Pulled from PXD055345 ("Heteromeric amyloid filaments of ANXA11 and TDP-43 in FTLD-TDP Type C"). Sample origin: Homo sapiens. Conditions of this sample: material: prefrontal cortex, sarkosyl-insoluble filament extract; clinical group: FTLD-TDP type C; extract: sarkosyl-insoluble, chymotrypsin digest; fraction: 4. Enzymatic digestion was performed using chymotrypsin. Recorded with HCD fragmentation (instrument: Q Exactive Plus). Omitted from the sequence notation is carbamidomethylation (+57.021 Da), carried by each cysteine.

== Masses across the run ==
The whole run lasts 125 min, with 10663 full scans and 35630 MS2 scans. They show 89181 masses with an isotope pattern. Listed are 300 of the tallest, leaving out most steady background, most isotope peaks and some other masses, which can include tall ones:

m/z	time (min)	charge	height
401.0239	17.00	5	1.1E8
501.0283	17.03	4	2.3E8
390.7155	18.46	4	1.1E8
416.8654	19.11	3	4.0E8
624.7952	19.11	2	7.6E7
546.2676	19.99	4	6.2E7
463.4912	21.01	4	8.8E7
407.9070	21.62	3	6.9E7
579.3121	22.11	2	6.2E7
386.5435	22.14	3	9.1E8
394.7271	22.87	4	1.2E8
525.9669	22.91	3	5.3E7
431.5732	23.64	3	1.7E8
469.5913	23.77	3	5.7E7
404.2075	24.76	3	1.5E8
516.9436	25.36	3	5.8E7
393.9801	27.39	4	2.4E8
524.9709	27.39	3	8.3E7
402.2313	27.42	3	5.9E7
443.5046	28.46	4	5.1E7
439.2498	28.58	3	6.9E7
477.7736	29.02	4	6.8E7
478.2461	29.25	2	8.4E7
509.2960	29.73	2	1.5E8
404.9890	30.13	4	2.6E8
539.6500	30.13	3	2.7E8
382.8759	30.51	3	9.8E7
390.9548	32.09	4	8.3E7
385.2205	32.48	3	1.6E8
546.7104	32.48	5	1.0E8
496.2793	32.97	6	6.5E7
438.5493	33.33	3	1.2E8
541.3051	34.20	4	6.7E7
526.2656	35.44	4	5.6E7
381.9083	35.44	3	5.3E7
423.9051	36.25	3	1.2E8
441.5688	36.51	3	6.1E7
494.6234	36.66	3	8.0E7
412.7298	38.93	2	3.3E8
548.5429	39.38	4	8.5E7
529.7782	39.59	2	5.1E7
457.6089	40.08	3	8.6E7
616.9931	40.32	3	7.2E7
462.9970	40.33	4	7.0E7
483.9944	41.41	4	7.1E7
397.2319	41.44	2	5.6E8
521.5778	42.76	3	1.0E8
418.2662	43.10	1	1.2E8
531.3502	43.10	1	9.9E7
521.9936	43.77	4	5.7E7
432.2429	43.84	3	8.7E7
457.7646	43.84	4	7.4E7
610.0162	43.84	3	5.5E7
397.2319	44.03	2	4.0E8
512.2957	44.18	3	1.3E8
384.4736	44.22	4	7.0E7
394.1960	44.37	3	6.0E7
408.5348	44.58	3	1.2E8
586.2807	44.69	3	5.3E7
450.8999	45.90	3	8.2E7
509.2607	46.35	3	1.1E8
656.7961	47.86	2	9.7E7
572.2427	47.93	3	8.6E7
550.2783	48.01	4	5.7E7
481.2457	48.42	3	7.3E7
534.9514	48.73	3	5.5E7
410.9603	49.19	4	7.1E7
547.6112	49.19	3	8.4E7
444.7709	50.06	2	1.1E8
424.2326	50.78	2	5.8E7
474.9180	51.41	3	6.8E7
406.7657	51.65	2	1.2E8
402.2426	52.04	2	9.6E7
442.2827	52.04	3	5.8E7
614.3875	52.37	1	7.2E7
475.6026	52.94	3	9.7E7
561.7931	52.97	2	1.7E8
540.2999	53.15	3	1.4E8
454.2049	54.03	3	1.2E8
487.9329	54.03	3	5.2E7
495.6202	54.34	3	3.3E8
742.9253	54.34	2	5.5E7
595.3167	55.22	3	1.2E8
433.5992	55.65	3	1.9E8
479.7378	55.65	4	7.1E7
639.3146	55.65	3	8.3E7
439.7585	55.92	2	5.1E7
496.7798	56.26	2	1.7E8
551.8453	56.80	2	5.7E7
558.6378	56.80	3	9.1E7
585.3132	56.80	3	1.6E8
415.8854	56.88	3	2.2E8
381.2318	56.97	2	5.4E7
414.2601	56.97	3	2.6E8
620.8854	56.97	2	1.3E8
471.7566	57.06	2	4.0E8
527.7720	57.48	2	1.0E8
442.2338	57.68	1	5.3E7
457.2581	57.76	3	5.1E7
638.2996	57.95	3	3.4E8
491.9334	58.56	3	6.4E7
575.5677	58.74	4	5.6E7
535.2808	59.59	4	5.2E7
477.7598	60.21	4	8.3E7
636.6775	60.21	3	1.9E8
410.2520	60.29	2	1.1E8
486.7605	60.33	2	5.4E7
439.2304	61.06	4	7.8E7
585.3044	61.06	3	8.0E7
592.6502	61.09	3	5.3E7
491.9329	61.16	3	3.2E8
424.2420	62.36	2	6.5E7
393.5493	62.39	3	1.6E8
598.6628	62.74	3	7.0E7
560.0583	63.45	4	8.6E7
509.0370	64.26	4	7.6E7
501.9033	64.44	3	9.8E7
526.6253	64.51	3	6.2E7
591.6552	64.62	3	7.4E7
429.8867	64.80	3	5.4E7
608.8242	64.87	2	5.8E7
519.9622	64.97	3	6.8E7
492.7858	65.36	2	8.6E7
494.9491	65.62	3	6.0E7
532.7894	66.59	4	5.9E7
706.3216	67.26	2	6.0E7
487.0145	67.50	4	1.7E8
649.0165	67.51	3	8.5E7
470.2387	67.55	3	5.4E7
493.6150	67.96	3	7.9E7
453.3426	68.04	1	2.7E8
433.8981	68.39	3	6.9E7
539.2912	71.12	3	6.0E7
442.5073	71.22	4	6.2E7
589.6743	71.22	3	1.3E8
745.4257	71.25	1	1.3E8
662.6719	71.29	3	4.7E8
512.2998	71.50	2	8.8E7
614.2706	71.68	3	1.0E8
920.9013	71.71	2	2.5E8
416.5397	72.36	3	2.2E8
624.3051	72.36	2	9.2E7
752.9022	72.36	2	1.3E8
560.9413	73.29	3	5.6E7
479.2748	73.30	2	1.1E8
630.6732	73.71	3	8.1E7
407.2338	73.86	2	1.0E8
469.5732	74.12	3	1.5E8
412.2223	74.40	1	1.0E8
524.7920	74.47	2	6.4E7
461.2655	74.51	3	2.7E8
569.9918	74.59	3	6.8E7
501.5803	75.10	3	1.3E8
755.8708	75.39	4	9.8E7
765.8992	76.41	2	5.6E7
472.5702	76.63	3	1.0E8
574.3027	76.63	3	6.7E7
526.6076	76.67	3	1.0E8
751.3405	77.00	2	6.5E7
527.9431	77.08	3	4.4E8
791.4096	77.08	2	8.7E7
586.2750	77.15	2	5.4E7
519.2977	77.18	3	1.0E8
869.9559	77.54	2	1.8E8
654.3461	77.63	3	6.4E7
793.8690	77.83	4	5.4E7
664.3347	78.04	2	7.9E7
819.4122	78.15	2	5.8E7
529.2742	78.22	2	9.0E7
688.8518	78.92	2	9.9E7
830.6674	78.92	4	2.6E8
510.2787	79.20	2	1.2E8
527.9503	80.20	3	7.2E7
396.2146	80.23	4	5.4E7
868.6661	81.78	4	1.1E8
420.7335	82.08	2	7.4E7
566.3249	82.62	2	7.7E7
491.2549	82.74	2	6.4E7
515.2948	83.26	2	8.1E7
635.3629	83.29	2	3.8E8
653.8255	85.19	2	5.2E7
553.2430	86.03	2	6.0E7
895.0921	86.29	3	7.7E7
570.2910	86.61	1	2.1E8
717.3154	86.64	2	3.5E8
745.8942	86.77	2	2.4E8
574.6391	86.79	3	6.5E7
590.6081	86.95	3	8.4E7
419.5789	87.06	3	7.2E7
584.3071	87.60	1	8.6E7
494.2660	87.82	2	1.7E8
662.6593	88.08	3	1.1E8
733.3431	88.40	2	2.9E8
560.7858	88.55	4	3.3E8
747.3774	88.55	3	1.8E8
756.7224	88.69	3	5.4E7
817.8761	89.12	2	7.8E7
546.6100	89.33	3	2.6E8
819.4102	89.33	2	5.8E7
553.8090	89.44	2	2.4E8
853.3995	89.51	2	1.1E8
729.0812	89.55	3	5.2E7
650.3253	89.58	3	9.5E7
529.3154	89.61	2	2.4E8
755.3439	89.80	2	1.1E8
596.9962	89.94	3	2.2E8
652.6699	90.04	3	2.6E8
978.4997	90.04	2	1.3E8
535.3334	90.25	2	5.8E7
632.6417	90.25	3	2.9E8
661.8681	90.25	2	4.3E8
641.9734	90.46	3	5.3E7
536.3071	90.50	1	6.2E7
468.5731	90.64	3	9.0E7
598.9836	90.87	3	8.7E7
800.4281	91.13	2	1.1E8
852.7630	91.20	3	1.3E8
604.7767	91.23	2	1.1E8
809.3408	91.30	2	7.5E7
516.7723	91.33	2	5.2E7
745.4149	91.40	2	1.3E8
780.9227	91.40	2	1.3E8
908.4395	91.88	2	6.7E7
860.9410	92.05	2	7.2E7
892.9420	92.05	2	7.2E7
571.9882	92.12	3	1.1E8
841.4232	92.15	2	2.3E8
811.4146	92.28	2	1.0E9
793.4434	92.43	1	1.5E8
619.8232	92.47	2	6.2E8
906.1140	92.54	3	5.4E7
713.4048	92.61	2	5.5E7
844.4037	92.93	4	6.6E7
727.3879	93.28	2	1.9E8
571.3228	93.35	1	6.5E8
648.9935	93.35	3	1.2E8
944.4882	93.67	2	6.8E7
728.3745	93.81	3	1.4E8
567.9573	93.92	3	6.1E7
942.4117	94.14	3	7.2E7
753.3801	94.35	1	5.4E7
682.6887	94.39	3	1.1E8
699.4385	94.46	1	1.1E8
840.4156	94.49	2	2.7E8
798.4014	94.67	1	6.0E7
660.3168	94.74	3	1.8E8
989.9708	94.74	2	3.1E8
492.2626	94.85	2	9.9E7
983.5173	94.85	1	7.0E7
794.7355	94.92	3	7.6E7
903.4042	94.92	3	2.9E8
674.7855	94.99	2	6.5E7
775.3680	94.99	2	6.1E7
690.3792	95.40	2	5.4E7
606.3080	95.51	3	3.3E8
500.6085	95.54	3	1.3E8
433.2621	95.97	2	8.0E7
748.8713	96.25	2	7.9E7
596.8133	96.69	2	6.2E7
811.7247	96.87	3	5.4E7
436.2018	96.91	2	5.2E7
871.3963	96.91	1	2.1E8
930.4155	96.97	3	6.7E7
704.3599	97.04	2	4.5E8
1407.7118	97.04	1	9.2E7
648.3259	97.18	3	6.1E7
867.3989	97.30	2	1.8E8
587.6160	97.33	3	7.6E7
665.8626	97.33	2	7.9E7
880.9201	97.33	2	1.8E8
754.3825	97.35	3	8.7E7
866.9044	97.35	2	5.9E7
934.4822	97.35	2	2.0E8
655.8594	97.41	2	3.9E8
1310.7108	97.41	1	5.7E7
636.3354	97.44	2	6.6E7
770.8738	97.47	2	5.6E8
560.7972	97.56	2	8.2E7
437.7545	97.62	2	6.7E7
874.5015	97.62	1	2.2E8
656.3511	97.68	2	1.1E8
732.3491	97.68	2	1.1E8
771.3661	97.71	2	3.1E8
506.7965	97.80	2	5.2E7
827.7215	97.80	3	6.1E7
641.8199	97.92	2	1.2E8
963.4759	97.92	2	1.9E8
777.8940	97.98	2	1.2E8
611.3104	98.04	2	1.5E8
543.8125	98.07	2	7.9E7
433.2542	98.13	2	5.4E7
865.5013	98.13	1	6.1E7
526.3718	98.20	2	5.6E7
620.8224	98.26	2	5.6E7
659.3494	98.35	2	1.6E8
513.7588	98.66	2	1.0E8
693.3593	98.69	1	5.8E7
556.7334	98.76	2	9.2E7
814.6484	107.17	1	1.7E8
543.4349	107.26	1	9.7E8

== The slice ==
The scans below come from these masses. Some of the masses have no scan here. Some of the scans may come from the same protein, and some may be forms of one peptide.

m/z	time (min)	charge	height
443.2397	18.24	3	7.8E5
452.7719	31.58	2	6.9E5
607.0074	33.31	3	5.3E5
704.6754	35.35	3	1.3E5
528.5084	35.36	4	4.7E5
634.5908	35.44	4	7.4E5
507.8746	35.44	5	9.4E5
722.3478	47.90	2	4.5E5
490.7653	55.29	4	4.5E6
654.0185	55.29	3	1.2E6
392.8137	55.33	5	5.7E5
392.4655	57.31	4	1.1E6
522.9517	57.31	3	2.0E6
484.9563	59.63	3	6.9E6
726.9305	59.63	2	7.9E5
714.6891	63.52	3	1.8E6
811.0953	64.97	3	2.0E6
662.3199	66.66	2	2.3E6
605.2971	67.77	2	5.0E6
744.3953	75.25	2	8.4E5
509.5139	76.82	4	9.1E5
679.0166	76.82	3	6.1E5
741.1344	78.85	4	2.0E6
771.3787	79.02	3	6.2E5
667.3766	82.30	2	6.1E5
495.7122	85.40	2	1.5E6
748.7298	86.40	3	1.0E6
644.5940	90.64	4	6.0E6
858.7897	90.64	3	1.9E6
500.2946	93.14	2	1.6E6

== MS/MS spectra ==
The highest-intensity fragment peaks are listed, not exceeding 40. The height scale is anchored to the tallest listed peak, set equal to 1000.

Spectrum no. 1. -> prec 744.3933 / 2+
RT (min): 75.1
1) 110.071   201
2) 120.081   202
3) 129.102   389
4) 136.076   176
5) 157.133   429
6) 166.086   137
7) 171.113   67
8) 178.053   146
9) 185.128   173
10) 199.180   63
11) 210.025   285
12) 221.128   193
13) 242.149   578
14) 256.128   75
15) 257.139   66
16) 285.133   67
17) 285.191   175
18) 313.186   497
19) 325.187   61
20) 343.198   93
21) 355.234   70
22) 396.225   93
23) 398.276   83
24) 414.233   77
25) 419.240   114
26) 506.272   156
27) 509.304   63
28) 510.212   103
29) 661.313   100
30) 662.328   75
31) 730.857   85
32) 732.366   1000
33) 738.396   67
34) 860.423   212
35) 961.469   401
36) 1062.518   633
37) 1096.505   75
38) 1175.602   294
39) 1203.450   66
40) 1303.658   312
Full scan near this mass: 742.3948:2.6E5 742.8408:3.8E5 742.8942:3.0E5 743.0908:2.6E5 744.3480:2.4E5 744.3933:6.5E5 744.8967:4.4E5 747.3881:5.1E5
Peak annotations: 120.081 -> imm F; 157.133 -> a2; 166.086 -> y1; 171.113 -> int(IG); 185.128 -> b2; 242.149 -> b3; 285.191 -> a4; 313.186 -> b4; 343.198 -> int(GALT); 355.234 -> int(IGAL); 419.240 -> y3; 506.272 -> y4; 509.304 -> b6-H2O; 732.366 -> y6; 860.423 -> y7; 961.469 -> y8; 1062.518 -> y9; 1175.602 -> y10; 1303.658 -> y12
Best hit: AIGALTTQPESPRF - 99%

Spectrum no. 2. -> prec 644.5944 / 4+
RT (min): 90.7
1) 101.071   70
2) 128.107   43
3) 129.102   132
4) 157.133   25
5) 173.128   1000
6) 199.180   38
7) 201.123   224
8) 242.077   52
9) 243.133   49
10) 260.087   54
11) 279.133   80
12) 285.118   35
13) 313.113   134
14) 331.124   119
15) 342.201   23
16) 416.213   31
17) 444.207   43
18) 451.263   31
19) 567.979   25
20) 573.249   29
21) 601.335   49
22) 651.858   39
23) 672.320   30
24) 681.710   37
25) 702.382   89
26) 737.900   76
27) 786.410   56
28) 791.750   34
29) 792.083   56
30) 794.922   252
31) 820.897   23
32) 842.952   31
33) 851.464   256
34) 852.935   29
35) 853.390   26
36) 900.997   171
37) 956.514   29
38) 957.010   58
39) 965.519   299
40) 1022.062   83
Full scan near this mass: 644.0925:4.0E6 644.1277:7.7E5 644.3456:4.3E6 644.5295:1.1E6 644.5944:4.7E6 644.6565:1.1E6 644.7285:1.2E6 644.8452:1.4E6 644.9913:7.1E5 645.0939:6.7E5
Peak annotations: 173.128 -> a2; 201.123 -> b2; 242.077 -> int(GDS-H2O); 243.133 -> int(IE); 260.087 -> int(GDS); 331.124 -> int(GDSA); 342.201 -> int(IEV); 451.263 -> y8 2+; 567.979 -> y16 3+; 601.335 -> y11 2+; 651.858 -> y12 2+; 681.710 -> y19 3+; 702.382 -> y13 2+; 737.900 -> y14 2+; 786.410 -> y15-NH3 2+; 791.750 -> y23 3+; 792.083 -> y23 3+ 13C; 794.922 -> y15 2+; 842.952 -> y16-NH3 2+; 851.464 -> y16 2+; 900.997 -> y17 2+; 956.514 -> y18-H2O 2+; 957.010 -> y18-NH3 2+; 965.519 -> y18 2+; 1022.062 -> y19 2+
Best hit: TVGDSAIEVINATTGKDELGRASRL selected as M+2 - 90%

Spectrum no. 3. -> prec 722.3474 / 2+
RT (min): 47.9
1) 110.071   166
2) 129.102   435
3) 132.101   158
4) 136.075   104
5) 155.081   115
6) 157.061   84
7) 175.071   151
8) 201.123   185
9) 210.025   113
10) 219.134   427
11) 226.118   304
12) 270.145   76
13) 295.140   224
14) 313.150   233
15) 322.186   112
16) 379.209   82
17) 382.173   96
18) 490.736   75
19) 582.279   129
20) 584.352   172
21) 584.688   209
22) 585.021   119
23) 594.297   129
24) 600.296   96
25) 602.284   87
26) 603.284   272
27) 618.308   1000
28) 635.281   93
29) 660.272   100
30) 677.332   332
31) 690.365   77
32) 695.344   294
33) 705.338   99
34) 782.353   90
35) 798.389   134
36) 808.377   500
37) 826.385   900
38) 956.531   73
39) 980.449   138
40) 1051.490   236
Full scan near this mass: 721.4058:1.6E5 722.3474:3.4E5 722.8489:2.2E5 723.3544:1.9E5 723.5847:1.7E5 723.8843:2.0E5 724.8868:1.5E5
Peak annotations: 110.071 -> imm H; 132.101 -> y1; 155.081 -> int(PG); 157.061 -> int(SS-H2O); 175.071 -> int(SS); 201.123 -> y2-H2O; 219.134 -> y2; 226.118 -> int(PGA); 313.150 -> int(PGAS); 322.186 -> b3; 379.209 -> b4; 490.736 -> b10 2+; 594.297 -> b6; 600.296 -> y7-H2O; 618.308 -> y7; 677.332 -> b7-H2O; 695.344 -> b7; 798.389 -> a8; 808.377 -> b8-H2O; 826.385 -> b8; 980.449 -> b10; 1051.490 -> b11
Best hit: ALHGSQTMPGASSSL - 99%

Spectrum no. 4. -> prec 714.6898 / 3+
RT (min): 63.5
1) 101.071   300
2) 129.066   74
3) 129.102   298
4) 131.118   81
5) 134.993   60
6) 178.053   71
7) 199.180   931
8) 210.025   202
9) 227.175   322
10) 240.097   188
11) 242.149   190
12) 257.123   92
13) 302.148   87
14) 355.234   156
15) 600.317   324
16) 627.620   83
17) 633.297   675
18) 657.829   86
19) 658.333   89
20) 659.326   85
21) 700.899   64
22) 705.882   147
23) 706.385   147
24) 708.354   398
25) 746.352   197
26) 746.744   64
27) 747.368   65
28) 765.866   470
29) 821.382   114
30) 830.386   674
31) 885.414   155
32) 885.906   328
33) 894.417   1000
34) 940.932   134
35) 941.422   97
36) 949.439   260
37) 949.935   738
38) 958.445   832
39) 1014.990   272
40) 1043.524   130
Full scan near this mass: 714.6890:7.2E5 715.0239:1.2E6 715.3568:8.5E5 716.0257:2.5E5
Peak annotations: 101.071 -> imm Q; 199.180 -> a2; 227.175 -> b2; 242.149 -> int(LQ); 257.123 -> int(QQ); 302.148 -> y2; 355.234 -> b3; 600.317 -> y10 2+; 657.829 -> y11 2+; 658.333 -> y11 2+ 13C; 659.326 -> y5; 708.354 -> y12 2+; 746.352 -> y6; 765.866 -> y13 2+; 821.382 -> y14-H2O 2+; 830.386 -> y14 2+; 885.414 -> y15-H2O 2+; 885.906 -> y15-NH3 2+; 894.417 -> y15 2+; 949.439 -> y16-H2O 2+; 949.935 -> y16-NH3 2+; 958.445 -> y16 2+; 1014.990 -> y17 2+; 1043.524 -> y9
Best hit: ILQQEDTDRPSISSNRPW - 99%

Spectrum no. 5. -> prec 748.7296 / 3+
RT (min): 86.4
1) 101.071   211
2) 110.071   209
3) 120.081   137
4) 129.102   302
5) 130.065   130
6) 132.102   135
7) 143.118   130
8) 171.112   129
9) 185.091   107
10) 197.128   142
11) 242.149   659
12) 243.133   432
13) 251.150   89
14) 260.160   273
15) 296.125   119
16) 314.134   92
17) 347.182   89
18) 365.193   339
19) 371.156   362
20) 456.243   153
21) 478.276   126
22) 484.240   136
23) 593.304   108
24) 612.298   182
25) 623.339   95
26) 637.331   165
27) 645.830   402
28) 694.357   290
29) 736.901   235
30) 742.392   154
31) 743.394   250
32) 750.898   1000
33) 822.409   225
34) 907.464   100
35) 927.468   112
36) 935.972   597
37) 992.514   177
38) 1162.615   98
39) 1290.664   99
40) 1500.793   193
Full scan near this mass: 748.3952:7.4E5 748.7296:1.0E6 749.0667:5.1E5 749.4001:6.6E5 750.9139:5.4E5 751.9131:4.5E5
Peak annotations: 101.071 -> imm Q; 110.071 -> imm H; 132.102 -> y1; 143.118 -> int(GL-CO); 171.112 -> int(GL); 185.091 -> int(PS); 242.149 -> y2-H2O; 243.133 -> y2-NH3; 251.150 -> int(LH); 260.160 -> y2; 296.125 -> int(PSE-H2O); 314.134 -> int(PSE); 347.182 -> b3-H2O; 365.193 -> b3; 371.156 -> int(PSEG); 478.276 -> b4; 484.240 -> int(PSEGL); 593.304 -> b5; 612.298 -> int(PSEGLQ); 645.830 -> b11 2+; 694.357 -> b12 2+; 742.392 -> parent-H2O 3+; 743.394 -> y7; 750.898 -> b13 2+; 822.409 -> b7; 907.464 -> b16 2+; 927.468 -> b17-NH3 2+; 935.972 -> b17 2+; 992.514 -> b18 2+; 1290.664 -> b11; 1500.793 -> b13
Best hit: NLHLDQTPSRQPIPSEGLQL selected as M+1 - 99%

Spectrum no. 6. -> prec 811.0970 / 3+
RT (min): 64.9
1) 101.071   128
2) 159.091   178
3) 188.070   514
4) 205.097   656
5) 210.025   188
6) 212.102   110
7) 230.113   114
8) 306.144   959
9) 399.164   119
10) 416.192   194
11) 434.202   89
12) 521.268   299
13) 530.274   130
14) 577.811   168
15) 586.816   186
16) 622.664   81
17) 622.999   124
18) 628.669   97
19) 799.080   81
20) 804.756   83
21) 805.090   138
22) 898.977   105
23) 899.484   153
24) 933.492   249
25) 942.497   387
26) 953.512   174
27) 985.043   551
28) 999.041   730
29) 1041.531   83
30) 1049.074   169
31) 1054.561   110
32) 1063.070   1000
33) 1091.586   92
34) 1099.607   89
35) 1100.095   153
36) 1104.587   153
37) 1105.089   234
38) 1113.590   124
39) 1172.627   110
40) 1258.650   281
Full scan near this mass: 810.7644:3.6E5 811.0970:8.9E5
Peak annotations: 101.071 -> imm Q; 159.091 -> imm W; 205.097 -> y1; 212.102 -> int(QT-H2O); 230.113 -> int(QT); 306.144 -> y2; 416.192 -> y3-H2O; 434.202 -> y3; 521.268 -> b10-H2O 2+; 530.274 -> b10 2+; 577.811 -> b11-H2O 2+; 586.816 -> b11 2+; 804.756 -> parent-H2O 3+; 805.090 -> parent-NH3 3+; 898.977 -> b17 2+; 899.484 -> b17 2+ 13C; 933.492 -> b18-H2O 2+; 942.497 -> b18 2+; 999.041 -> b19 2+; 1041.531 -> b10-H2O; 1054.561 -> b20-NH3 2+; 1063.070 -> b20 2+; 1104.587 -> b21-H2O 2+; 1105.089 -> b21-NH3 2+; 1113.590 -> b21 2+; 1172.627 -> b11; 1258.650 -> y11
Best hit: RTKIESGEGTIPVRSNASIQTW selected as M+1 - 90%

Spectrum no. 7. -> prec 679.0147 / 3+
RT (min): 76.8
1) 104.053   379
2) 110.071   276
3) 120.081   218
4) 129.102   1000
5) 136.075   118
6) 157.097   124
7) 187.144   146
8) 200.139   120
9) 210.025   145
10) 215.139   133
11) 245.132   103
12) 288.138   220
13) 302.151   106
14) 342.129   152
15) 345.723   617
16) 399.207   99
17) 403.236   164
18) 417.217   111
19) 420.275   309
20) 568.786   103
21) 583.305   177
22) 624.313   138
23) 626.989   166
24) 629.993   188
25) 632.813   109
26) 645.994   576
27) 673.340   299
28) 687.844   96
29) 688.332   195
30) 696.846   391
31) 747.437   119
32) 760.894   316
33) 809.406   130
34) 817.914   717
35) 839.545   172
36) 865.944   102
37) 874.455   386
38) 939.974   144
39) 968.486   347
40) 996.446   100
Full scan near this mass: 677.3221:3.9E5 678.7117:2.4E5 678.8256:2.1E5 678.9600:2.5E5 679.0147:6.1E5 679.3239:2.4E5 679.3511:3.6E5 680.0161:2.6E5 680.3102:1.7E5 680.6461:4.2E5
Peak annotations: 104.053 -> imm M; 120.081 -> imm F; 129.102 -> a2; 157.097 -> b2; 245.132 -> int(ML); 288.138 -> b3; 302.151 -> int(GML); 345.723 -> y5 2+; 403.236 -> y6 2+; 568.786 -> y9 2+; 583.305 -> y14 3+; 626.989 -> y15 3+; 632.813 -> y10 2+; 645.994 -> y16 3+; 673.340 -> parent-NH3 3+; 687.844 -> y11-H2O 2+; 688.332 -> y11-NH3 2+; 696.846 -> y11 2+; 760.894 -> y12 2+; 809.406 -> y13-NH3 2+; 817.914 -> y13 2+; 865.944 -> y14-NH3 2+; 874.455 -> y14 2+; 939.974 -> y15 2+; 968.486 -> y16 2+
Best hit: VGMLNKQQSEDDVRRLF - 99%

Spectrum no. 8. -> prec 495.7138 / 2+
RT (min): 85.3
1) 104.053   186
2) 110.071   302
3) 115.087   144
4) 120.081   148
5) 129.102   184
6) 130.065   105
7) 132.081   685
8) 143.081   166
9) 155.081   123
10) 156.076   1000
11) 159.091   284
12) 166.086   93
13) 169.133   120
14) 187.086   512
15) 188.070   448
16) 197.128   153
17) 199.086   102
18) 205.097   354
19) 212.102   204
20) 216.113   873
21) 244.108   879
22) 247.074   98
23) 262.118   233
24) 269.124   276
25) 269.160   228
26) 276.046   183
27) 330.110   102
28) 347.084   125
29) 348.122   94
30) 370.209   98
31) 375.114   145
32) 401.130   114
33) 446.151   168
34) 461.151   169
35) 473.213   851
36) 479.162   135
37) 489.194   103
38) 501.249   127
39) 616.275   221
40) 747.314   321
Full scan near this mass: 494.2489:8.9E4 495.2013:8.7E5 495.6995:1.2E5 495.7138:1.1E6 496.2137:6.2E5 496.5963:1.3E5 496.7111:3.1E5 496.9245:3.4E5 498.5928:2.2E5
Peak annotations: 104.053 -> imm M; 110.071 -> imm H; 156.076 -> y1; 159.091 -> imm W; 216.113 -> a2; 244.108 -> b2; 247.074 -> int(MD); 269.160 -> y2; 330.110 -> int(DMT-H2O); 348.122 -> int(DMT); 370.209 -> y3; 479.162 -> int(MDMT); 501.249 -> y4; 616.275 -> y5; 747.314 -> y6
Best hit: GWMDMTIH - 90%

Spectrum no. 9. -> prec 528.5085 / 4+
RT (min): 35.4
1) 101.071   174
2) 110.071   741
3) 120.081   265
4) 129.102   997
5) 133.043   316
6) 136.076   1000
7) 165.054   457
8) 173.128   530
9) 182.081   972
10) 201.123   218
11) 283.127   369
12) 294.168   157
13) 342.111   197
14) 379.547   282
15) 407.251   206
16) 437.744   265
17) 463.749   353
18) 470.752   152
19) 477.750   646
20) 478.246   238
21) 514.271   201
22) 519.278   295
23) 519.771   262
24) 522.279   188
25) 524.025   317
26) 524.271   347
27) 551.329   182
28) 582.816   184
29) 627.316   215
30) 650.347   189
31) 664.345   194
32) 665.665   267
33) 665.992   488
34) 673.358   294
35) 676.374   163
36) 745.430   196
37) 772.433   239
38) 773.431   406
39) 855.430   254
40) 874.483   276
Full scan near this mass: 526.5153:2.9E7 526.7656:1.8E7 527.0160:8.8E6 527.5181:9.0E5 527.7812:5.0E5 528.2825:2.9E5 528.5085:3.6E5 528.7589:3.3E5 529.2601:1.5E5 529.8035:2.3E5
Peak annotations: 101.071 -> imm Q; 110.071 -> imm H; 133.043 -> imm C(cam); 136.076 -> imm Y; 182.081 -> y1; 342.111 -> y2; 477.750 -> b8 2+; 524.271 -> b13 3+; 551.329 -> b5; 582.816 -> b10 2+; 664.345 -> b11 2+
Best hit: RSPPLHEHPLYKDQACY - 90%

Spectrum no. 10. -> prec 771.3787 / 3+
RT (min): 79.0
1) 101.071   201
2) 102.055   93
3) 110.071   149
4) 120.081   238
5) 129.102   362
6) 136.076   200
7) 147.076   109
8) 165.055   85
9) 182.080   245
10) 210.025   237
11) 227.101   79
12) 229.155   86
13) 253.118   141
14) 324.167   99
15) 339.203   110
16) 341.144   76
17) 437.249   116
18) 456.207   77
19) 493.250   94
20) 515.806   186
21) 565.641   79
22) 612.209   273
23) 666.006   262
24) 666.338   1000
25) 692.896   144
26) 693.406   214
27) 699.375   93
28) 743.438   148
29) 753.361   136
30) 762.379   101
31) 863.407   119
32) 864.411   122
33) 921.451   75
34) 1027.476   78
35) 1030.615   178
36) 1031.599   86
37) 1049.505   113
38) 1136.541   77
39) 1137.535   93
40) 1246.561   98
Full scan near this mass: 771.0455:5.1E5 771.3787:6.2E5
Peak annotations: 101.071 -> imm Q; 110.071 -> imm H; 136.076 -> imm Y; 182.080 -> y1; 253.118 -> y2; 493.250 -> b5; 753.361 -> b7; 921.451 -> b9; 1049.505 -> b10; 1136.541 -> b11; 1137.535 -> b11 13C
Best hit: ANGIHPYPAQSPTAADPLQQAY selected as M+2 - 90%

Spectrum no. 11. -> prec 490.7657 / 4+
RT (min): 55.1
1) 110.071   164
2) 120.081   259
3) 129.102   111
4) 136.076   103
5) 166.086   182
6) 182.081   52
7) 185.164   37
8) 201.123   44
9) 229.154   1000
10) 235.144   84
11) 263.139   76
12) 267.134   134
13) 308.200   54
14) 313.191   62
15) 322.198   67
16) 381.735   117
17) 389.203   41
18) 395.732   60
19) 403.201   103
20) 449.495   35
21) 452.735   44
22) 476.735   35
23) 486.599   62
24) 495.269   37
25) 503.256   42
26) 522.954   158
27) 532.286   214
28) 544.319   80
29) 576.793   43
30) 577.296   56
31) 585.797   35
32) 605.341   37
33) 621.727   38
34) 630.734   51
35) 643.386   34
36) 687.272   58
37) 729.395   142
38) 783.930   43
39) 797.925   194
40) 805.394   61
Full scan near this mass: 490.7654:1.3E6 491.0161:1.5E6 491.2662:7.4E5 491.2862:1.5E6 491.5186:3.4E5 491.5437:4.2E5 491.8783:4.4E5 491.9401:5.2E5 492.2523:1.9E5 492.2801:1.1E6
Peak annotations: 110.071 -> imm H; 120.081 -> imm F; 166.086 -> y1; 201.123 -> int(VT); 267.134 -> y2; 313.191 -> b6-H2O 2+; 322.198 -> b6 2+; 395.732 -> b7 2+; 486.599 -> b13 3+; 503.256 -> y4; 532.286 -> b14 3+; 544.319 -> b5; 576.793 -> y10-H2O 2+; 577.296 -> y10-H2O 2+ 13C; 585.797 -> y10 2+; 643.386 -> b6; 729.395 -> b13 2+; 797.925 -> b14 2+
Best hit: ASRTKVFPGERVEHVTF - 90%

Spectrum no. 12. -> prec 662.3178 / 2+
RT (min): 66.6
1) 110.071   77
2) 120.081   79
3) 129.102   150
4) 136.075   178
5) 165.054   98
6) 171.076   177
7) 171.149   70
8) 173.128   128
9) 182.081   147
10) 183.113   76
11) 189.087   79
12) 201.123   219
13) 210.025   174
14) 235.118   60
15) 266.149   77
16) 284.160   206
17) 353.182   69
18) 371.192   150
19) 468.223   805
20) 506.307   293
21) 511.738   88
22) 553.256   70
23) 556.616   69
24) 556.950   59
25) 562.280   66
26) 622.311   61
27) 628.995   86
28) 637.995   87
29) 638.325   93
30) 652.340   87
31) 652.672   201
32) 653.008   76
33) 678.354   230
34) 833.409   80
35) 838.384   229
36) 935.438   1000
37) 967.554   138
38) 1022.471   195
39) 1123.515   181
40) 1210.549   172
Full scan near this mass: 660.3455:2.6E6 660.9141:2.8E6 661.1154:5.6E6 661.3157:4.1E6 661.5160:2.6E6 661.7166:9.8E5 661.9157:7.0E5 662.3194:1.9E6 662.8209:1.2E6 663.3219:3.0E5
Peak annotations: 120.081 -> imm F; 171.076 -> int(ST-H2O); 173.128 -> a2; 183.113 -> b2-H2O; 189.087 -> int(ST); 201.123 -> b2; 284.160 -> b3-H2O; 371.192 -> b4-H2O; 468.223 -> y8 2+; 506.307 -> y4; 511.738 -> y9 2+; 553.256 -> y10-H2O 2+; 678.354 -> y6; 838.384 -> y7; 935.438 -> y8; 1022.471 -> y9; 1123.515 -> y10; 1210.549 -> y11
Best hit: ISTSPCGDARIF - 99%

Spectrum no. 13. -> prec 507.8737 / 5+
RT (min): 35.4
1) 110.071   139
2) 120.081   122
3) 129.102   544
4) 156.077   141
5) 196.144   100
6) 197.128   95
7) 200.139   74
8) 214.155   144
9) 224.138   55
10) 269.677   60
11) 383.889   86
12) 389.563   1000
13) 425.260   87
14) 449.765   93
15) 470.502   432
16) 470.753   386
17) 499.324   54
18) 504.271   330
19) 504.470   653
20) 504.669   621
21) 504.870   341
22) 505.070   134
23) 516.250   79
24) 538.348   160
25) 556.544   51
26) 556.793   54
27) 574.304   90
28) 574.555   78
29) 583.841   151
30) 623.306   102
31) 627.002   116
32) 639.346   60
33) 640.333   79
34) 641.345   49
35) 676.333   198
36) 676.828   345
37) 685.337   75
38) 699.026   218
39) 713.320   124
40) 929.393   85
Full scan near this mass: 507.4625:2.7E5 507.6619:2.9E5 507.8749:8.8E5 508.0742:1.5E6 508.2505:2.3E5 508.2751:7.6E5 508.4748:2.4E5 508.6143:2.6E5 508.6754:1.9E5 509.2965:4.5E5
Peak annotations: 110.071 -> imm H; 156.077 -> y1; 200.139 -> int(AK); 214.155 -> a2; 224.138 -> b2-H2O; 269.677 -> y4 2+; 389.563 -> y10 3+; 425.260 -> y3; 504.271 -> y14 3+; 504.470 -> parent-NH3 5+; 504.669 -> parent-NH3 5+ 13C; 504.870 -> parent-NH3 5+ 13C2; 505.070 -> parent-NH3 5+ 13C3; 538.348 -> y4; 583.841 -> y10 2+; 627.002 -> y17 3+; 639.346 -> b6-H2O; 640.333 -> b6-NH3; 676.333 -> b13-H2O 2+; 676.828 -> b13-NH3 2+; 685.337 -> b13 2+; 699.026 -> y19 3+
Best hit: QIAKSEPRDAGTDQRSSGIIRLH - 90%

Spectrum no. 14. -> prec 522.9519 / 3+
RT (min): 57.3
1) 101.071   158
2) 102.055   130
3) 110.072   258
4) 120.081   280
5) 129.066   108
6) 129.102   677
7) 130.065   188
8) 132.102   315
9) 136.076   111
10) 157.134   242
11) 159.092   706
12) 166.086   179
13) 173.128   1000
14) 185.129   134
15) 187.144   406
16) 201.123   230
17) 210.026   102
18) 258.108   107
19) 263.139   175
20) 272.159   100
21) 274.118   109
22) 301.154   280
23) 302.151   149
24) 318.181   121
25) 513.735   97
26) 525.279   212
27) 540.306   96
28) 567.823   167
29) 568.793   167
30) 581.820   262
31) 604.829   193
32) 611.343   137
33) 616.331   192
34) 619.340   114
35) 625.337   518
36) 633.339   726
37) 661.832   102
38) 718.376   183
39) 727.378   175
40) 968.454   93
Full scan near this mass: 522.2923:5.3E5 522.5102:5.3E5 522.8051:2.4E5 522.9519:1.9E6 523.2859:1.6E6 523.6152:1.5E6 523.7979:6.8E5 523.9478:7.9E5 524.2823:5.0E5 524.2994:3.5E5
Peak annotations: 101.071 -> imm Q; 102.055 -> imm E; 110.072 -> imm H; 132.102 -> y1; 157.134 -> a2; 159.092 -> imm W; 185.129 -> b2; 318.181 -> y2; 525.279 -> b9 2+; 581.820 -> b10 2+; 616.331 -> b11-H2O 2+; 625.337 -> b11 2+; 718.376 -> b12 2+; 727.378 -> y12 2+
Best hit: LAQEKRGEHLSWL - 95%

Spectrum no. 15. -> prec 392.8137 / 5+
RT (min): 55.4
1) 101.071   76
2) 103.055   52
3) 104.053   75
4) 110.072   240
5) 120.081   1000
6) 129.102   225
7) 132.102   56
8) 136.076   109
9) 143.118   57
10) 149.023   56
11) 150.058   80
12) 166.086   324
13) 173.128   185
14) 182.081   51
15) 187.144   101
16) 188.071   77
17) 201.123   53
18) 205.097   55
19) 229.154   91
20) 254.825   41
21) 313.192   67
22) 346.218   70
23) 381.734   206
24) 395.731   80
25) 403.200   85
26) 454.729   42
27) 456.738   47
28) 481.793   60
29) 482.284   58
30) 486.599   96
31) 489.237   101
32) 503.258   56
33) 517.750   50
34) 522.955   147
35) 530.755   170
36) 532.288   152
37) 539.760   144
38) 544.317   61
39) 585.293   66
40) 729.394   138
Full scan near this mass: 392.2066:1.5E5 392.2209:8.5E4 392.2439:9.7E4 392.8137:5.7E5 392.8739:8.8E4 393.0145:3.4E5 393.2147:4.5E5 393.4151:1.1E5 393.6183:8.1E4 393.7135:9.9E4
The same neutral mass as scan 11, in a different charge state and at about the same time. Shared peaks include scan 11's b5, b7 2+, b13 2+, b13 3+, b14 3+, y1 and y4.
Peak annotations: 110.072 -> imm H; 120.081 -> imm F; 166.086 -> y1; 173.128 -> int(VT-CO); 201.123 -> int(VT); 313.192 -> b6-H2O 2+; 395.731 -> b7 2+; 486.599 -> b13 3+; 503.258 -> y4; 532.288 -> b14 3+; 544.317 -> b5; 729.394 -> b13 2+
Best hit: ASRTKVFPGERVEHVTF - 90%

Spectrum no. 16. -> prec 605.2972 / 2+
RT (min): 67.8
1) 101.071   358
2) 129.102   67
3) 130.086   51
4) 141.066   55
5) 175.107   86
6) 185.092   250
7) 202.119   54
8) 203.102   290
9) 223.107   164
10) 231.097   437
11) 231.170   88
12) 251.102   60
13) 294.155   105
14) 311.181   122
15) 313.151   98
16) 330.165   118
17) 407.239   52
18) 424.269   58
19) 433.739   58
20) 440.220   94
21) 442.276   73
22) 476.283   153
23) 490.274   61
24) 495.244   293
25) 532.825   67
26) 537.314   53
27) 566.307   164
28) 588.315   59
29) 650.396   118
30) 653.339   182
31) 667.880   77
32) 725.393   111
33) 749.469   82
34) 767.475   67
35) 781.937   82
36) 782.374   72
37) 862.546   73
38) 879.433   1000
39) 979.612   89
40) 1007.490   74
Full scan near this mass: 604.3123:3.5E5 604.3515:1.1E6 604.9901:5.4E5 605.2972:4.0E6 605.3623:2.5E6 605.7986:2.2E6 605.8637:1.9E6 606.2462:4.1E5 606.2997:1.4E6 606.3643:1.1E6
Peak annotations: 101.071 -> imm Q; 175.107 -> a2; 185.092 -> b2-H2O; 203.102 -> b2; 313.151 -> y2; 440.220 -> y7 2+; 495.244 -> y8-H2O 2+; 566.307 -> y4; 653.339 -> y5; 782.374 -> y6; 879.433 -> y7; 1007.490 -> y8
Best hit: TTQPESPRFF - 99%

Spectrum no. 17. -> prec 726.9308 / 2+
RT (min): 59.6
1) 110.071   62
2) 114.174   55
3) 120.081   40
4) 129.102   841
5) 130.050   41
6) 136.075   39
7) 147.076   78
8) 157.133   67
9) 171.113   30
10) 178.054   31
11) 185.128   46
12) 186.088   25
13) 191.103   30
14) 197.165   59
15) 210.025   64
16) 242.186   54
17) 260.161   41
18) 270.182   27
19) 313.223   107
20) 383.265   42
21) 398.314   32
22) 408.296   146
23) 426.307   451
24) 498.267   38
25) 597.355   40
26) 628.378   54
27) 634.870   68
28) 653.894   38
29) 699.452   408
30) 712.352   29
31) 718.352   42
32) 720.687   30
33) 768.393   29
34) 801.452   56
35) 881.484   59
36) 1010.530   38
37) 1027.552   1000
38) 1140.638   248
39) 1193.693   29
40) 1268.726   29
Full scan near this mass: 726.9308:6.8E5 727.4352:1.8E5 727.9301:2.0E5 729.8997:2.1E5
Peak annotations: 130.050 -> y1-NH3; 147.076 -> y1; 157.133 -> a2; 185.128 -> b2; 186.088 -> int(GQ); 242.186 -> int(LK); 260.161 -> y2; 313.223 -> b3; 398.314 -> a4; 408.296 -> b4-H2O; 426.307 -> b4; 597.355 -> b11 2+; 634.870 -> y11 2+; 653.894 -> b12 2+; 801.452 -> y7; 1010.530 -> y9-NH3; 1027.552 -> y9; 1140.638 -> y10; 1193.693 -> b11; 1268.726 -> y11
Best hit: ALKLPETRGQVLQ - 99%

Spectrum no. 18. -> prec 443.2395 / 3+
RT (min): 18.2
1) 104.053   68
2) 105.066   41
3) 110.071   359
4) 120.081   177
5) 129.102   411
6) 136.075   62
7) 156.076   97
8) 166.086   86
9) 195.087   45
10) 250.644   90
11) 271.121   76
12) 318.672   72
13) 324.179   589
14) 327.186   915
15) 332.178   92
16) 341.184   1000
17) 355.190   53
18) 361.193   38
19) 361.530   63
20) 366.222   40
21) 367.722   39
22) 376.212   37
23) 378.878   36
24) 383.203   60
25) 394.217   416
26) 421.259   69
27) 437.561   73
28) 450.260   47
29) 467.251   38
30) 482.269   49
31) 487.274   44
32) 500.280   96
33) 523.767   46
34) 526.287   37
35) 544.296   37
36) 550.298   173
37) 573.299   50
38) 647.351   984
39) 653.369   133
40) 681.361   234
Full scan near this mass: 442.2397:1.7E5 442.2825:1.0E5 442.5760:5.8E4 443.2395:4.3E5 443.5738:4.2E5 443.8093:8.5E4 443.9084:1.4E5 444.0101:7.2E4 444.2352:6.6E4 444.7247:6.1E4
Peak annotations: 104.053 -> imm M; 110.071 -> imm H; 120.081 -> imm F; 166.086 -> y1; 195.087 -> int(GH); 271.121 -> b2-NH3; 324.179 -> y5 2+; 332.178 -> b6-H2O 2+; 341.184 -> b6 2+; 383.203 -> int(PER); 394.217 -> int(AKGH); 421.259 -> y3; 437.561 -> parent-NH3 3+; 482.269 -> int(PERV); 523.767 -> b9-NH3 2+; 526.287 -> b5-H2O; 550.298 -> y4; 573.299 -> b10-NH3 2+; 647.351 -> y5; 653.369 -> a6; 681.361 -> b6
Best hit: MRAKGHPERVF - 99%

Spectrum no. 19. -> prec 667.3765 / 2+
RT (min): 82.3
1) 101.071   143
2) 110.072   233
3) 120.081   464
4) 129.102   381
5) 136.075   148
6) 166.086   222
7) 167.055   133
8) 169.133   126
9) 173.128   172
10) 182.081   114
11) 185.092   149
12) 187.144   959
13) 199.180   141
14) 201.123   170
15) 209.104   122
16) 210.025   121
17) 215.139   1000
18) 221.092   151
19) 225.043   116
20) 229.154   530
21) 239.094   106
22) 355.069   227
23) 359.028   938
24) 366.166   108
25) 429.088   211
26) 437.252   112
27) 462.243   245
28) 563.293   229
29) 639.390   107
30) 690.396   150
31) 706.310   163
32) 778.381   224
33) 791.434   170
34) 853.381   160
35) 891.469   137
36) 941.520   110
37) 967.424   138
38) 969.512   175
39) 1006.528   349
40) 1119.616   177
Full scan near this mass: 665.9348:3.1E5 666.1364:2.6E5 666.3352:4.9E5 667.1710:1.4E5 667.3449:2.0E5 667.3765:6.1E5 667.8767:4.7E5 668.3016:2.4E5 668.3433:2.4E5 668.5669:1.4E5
Peak annotations: 101.071 -> imm Q; 110.072 -> imm H; 187.144 -> a2; 215.139 -> b2; 229.154 -> y2; 437.252 -> y4; 690.396 -> y7; 791.434 -> y8; 1006.528 -> y10; 1119.616 -> y11
Best hit: TLLSQTGPVHAPL - 99%

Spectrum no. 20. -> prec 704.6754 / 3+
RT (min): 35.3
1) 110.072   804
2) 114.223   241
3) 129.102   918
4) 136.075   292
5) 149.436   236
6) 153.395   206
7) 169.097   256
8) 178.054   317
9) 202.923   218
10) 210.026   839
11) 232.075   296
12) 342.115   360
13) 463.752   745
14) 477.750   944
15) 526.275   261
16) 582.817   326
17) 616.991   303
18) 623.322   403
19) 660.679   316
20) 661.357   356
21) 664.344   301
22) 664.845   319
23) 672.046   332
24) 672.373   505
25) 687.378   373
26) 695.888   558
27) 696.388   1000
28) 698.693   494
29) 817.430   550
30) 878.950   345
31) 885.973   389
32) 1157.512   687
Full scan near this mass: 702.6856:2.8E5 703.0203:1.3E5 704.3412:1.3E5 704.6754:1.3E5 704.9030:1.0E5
Peak annotations: 110.072 -> imm H; 136.075 -> imm Y; 342.115 -> y2; 477.750 -> b8 2+; 526.275 -> b9 2+; 582.817 -> b10 2+; 664.344 -> b11 2+; 664.845 -> b11 2+ 13C; 817.430 -> b7; 1157.512 -> y9
Best hit: RSPPLHEHPLYKDQACY selected as M+1 - 90%

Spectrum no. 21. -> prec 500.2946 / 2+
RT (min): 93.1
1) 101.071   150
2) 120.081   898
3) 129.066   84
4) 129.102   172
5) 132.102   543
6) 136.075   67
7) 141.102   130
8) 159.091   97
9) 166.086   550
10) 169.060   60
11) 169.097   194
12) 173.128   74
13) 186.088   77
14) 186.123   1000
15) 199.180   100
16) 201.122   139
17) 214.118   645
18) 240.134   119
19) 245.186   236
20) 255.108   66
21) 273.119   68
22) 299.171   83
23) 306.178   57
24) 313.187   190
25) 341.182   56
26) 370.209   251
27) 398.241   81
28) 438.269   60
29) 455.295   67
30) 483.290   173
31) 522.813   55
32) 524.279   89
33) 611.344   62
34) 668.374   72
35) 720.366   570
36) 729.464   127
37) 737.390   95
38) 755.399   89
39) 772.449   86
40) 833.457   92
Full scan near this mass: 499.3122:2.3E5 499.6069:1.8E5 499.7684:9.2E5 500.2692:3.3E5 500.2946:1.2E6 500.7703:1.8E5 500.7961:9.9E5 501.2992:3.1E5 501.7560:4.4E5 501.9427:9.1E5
Peak annotations: 101.071 -> imm Q; 132.102 -> y1; 173.128 -> int(SL-CO); 186.088 -> int(QG); 186.123 -> a2; 201.122 -> int(SL); 214.118 -> b2; 245.186 -> y2; 255.108 -> int(QGS-H2O); 273.119 -> int(QGS); 299.171 -> int(GIQ); 313.187 -> b3; 370.209 -> b4; 398.241 -> int(VGIQ); 455.295 -> a5; 483.290 -> b5; 611.344 -> b6; 668.374 -> b7; 737.390 -> b8-H2O; 755.399 -> b8
Best hit: NVVGIQGSLL - 99%

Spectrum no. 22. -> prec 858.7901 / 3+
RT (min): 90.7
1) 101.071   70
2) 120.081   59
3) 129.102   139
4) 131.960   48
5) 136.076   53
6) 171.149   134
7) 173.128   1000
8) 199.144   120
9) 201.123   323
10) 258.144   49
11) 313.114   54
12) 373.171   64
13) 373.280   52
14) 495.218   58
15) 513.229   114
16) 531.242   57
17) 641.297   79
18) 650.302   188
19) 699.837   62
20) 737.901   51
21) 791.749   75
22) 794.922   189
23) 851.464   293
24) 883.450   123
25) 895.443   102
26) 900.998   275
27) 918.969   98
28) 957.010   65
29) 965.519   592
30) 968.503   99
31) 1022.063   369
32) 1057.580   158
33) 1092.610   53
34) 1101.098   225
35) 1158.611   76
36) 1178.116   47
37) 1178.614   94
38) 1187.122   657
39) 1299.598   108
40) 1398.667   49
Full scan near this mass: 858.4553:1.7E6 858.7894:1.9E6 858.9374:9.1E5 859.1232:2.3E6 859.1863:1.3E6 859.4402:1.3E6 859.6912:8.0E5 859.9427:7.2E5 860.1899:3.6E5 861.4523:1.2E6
Peak annotations: 173.128 -> a2; 201.123 -> b2; 258.144 -> b3; 373.171 -> b4; 513.229 -> b6-H2O; 531.242 -> b6; 737.901 -> y14 2+; 791.749 -> y23 3+; 794.922 -> y15 2+; 851.464 -> y16 2+; 900.998 -> y17 2+; 957.010 -> y18-NH3 2+; 965.519 -> y18 2+; 1022.063 -> y19 2+; 1057.580 -> y20 2+; 1101.098 -> y21 2+; 1158.611 -> y22 2+; 1178.116 -> y23-H2O 2+; 1178.614 -> y23-NH3 2+; 1187.122 -> y23 2+
Best hit: TVGDSAIEVINATTGKDELGRASRL selected as M+1 - 90%

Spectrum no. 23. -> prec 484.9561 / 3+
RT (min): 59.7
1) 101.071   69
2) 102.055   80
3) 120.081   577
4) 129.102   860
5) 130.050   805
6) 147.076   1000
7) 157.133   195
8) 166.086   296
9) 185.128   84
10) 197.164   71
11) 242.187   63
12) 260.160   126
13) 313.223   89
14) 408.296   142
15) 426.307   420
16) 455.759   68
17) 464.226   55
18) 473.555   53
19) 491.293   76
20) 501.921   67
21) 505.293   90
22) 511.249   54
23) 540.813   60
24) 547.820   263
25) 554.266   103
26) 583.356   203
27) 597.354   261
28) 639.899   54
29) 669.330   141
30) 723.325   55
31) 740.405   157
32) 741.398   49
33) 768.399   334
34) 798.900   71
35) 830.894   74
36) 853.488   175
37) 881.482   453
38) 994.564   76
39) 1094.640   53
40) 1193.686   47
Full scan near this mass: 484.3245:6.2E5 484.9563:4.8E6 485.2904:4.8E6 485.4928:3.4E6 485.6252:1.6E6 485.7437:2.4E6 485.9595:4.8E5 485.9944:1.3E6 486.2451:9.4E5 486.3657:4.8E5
Same neutral mass as scan 17, in a different charge state and at about the same time. Recurring here: that scan's b2, b3, b4, b11 2+, y1 and y2.
Peak annotations: 101.071 -> imm Q; 102.055 -> imm E; 130.050 -> y1-NH3; 147.076 -> y1; 157.133 -> a2; 185.128 -> b2; 242.187 -> int(LK); 260.160 -> y2; 313.223 -> b3; 408.296 -> b4-H2O; 426.307 -> b4; 547.820 -> b10 2+; 597.354 -> b11 2+; 669.330 -> int(PETRGQ); 1094.640 -> b10
Best hit: ALKLPETRGQVLQ - 99%

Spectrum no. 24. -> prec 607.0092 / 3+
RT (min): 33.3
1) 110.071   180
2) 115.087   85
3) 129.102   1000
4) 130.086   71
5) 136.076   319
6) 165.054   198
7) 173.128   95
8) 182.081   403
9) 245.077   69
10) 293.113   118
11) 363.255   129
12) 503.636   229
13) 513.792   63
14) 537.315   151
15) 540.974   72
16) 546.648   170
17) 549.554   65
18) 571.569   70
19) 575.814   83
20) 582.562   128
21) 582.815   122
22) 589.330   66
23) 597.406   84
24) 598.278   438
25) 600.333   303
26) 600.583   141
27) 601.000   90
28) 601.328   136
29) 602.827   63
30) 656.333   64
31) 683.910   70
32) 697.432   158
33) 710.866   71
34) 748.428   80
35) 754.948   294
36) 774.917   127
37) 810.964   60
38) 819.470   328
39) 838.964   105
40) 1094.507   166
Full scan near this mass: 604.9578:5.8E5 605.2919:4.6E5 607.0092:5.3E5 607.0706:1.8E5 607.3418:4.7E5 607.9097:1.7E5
Peak annotations: 115.087 -> a2; 136.076 -> imm Y; 182.081 -> y1; 245.077 -> int(DE); 293.113 -> y2-H2O; 363.255 -> b7 2+; 597.406 -> b6; 601.000 -> parent-H2O 3+; 601.328 -> parent-NH3 3+; 697.432 -> b13 2+; 710.866 -> y12 2+; 754.948 -> b14 2+; 774.917 -> y13 2+; 810.964 -> b15-NH3 2+; 819.470 -> b15 2+; 838.964 -> y14 2+; 1094.507 -> y9
Best hit: AAKKVVKGLDRVQDEY - 99%

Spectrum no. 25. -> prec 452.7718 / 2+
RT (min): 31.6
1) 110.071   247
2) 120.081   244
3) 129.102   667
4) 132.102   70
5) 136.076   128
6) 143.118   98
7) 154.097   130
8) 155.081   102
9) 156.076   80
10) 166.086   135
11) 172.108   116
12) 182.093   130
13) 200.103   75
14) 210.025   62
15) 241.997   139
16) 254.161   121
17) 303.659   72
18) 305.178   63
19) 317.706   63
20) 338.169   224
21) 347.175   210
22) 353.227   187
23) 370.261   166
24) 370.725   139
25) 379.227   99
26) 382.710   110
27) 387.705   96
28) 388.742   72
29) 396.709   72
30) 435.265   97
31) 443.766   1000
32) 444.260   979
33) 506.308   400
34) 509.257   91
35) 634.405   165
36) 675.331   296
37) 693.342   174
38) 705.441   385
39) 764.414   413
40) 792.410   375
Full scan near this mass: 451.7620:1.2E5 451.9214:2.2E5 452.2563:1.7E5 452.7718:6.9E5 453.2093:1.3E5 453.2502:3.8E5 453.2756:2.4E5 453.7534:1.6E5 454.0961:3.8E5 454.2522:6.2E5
Peak annotations: 120.081 -> imm F; 166.086 -> y1; 172.108 -> a2; 182.093 -> b2-H2O; 200.103 -> b2; 305.178 -> b6-NH3 2+; 317.706 -> y5 2+; 353.227 -> y6 2+; 388.742 -> y7 2+; 443.766 -> parent-H2O 2+; 444.260 -> parent-NH3 2+; 506.308 -> y4; 634.405 -> y5; 705.441 -> y6
Best hit: QAAKARLF - 99%

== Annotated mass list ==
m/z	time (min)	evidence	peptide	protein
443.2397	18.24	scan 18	MRAKGHPERVF	SV2A
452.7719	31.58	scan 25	QAAKARLF	ADARB1
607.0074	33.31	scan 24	AAKKVVKGLDRVQDEY	SV2A
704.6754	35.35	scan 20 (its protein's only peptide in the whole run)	RSPPLHEHPLYKDQACY selected as M+1	MRPL37 (rests on one peptide)
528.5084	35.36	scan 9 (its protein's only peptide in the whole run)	RSPPLHEHPLYKDQACY	MRPL37 (rests on one peptide)
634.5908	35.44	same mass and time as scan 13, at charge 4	QIAKSEPRDAGTDQRSSGIIRLH	TJP1
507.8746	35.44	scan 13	QIAKSEPRDAGTDQRSSGIIRLH	TJP1
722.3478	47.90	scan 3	ALHGSQTMPGASSSL	CELF4 (or a close relative)
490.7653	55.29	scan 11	ASRTKVFPGERVEHVTF	SV2A
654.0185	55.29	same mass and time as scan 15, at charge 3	ASRTKVFPGERVEHVTF	SV2A
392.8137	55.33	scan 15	ASRTKVFPGERVEHVTF	SV2A
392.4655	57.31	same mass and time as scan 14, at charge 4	LAQEKRGEHLSWL	SV2A
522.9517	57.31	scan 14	LAQEKRGEHLSWL	SV2A
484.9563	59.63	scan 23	ALKLPETRGQVLQ	SV2A
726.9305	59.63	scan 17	ALKLPETRGQVLQ	SV2A
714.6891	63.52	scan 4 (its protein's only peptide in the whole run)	ILQQEDTDRPSISSNRPW	MTPAP (rests on one peptide)
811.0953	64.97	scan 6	RTKIESGEGTIPVRSNASIQTW selected as M+1	ADARB1
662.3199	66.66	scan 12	ISTSPCGDARIF	ADARB1
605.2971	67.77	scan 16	TTQPESPRFF	SV2A
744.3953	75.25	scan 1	AIGALTTQPESPRF	SV2A
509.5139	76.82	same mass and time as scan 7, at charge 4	VGMLNKQQSEDDVRRLF	CELF4
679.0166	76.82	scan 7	VGMLNKQQSEDDVRRLF	CELF4
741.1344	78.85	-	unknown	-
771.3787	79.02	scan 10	ANGIHPYPAQSPTAADPLQQAY selected as M+2	CELF4
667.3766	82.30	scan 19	TLLSQTGPVHAPL	ADARB1
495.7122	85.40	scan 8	GWMDMTIH	-
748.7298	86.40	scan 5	NLHLDQTPSRQPIPSEGLQL selected as M+1	ADARB1
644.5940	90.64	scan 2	TVGDSAIEVINATTGKDELGRASRL selected as M+2	ADARB1
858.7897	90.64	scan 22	TVGDSAIEVINATTGKDELGRASRL selected as M+1	ADARB1
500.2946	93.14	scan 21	NVVGIQGSLL	ADARB1

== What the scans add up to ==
- Scans 1, 11, 14, 15, 16, 17, 18, 23 and 24: 7 peptides of Synaptic vesicle glycoprotein 2A (SV2A, Q7L0J3). These scans cover residues 26-41, 284-296, 347-361, 382-392, 481-497 and 730-742 of its 742 residues.
- Scans 2, 5, 6, 12, 19, 21, 22 and 25: 7 peptides of Double-stranded RNA-specific editase 1 (ADARB1, P78563). These scans cover residues 96-108, 298-317, 446-457, 521-542, 564-573, 643-667 and 709-716 of its 741 residues.
- Scans 3, 7 and 10: 3 peptides of CUGBP Elav-like family member 4 (CELF4, Q9BZC1). These scans cover residues 156-172, 211-225 and 359-380 of its 486 residues. 1 of the peptides could also come from a close relative.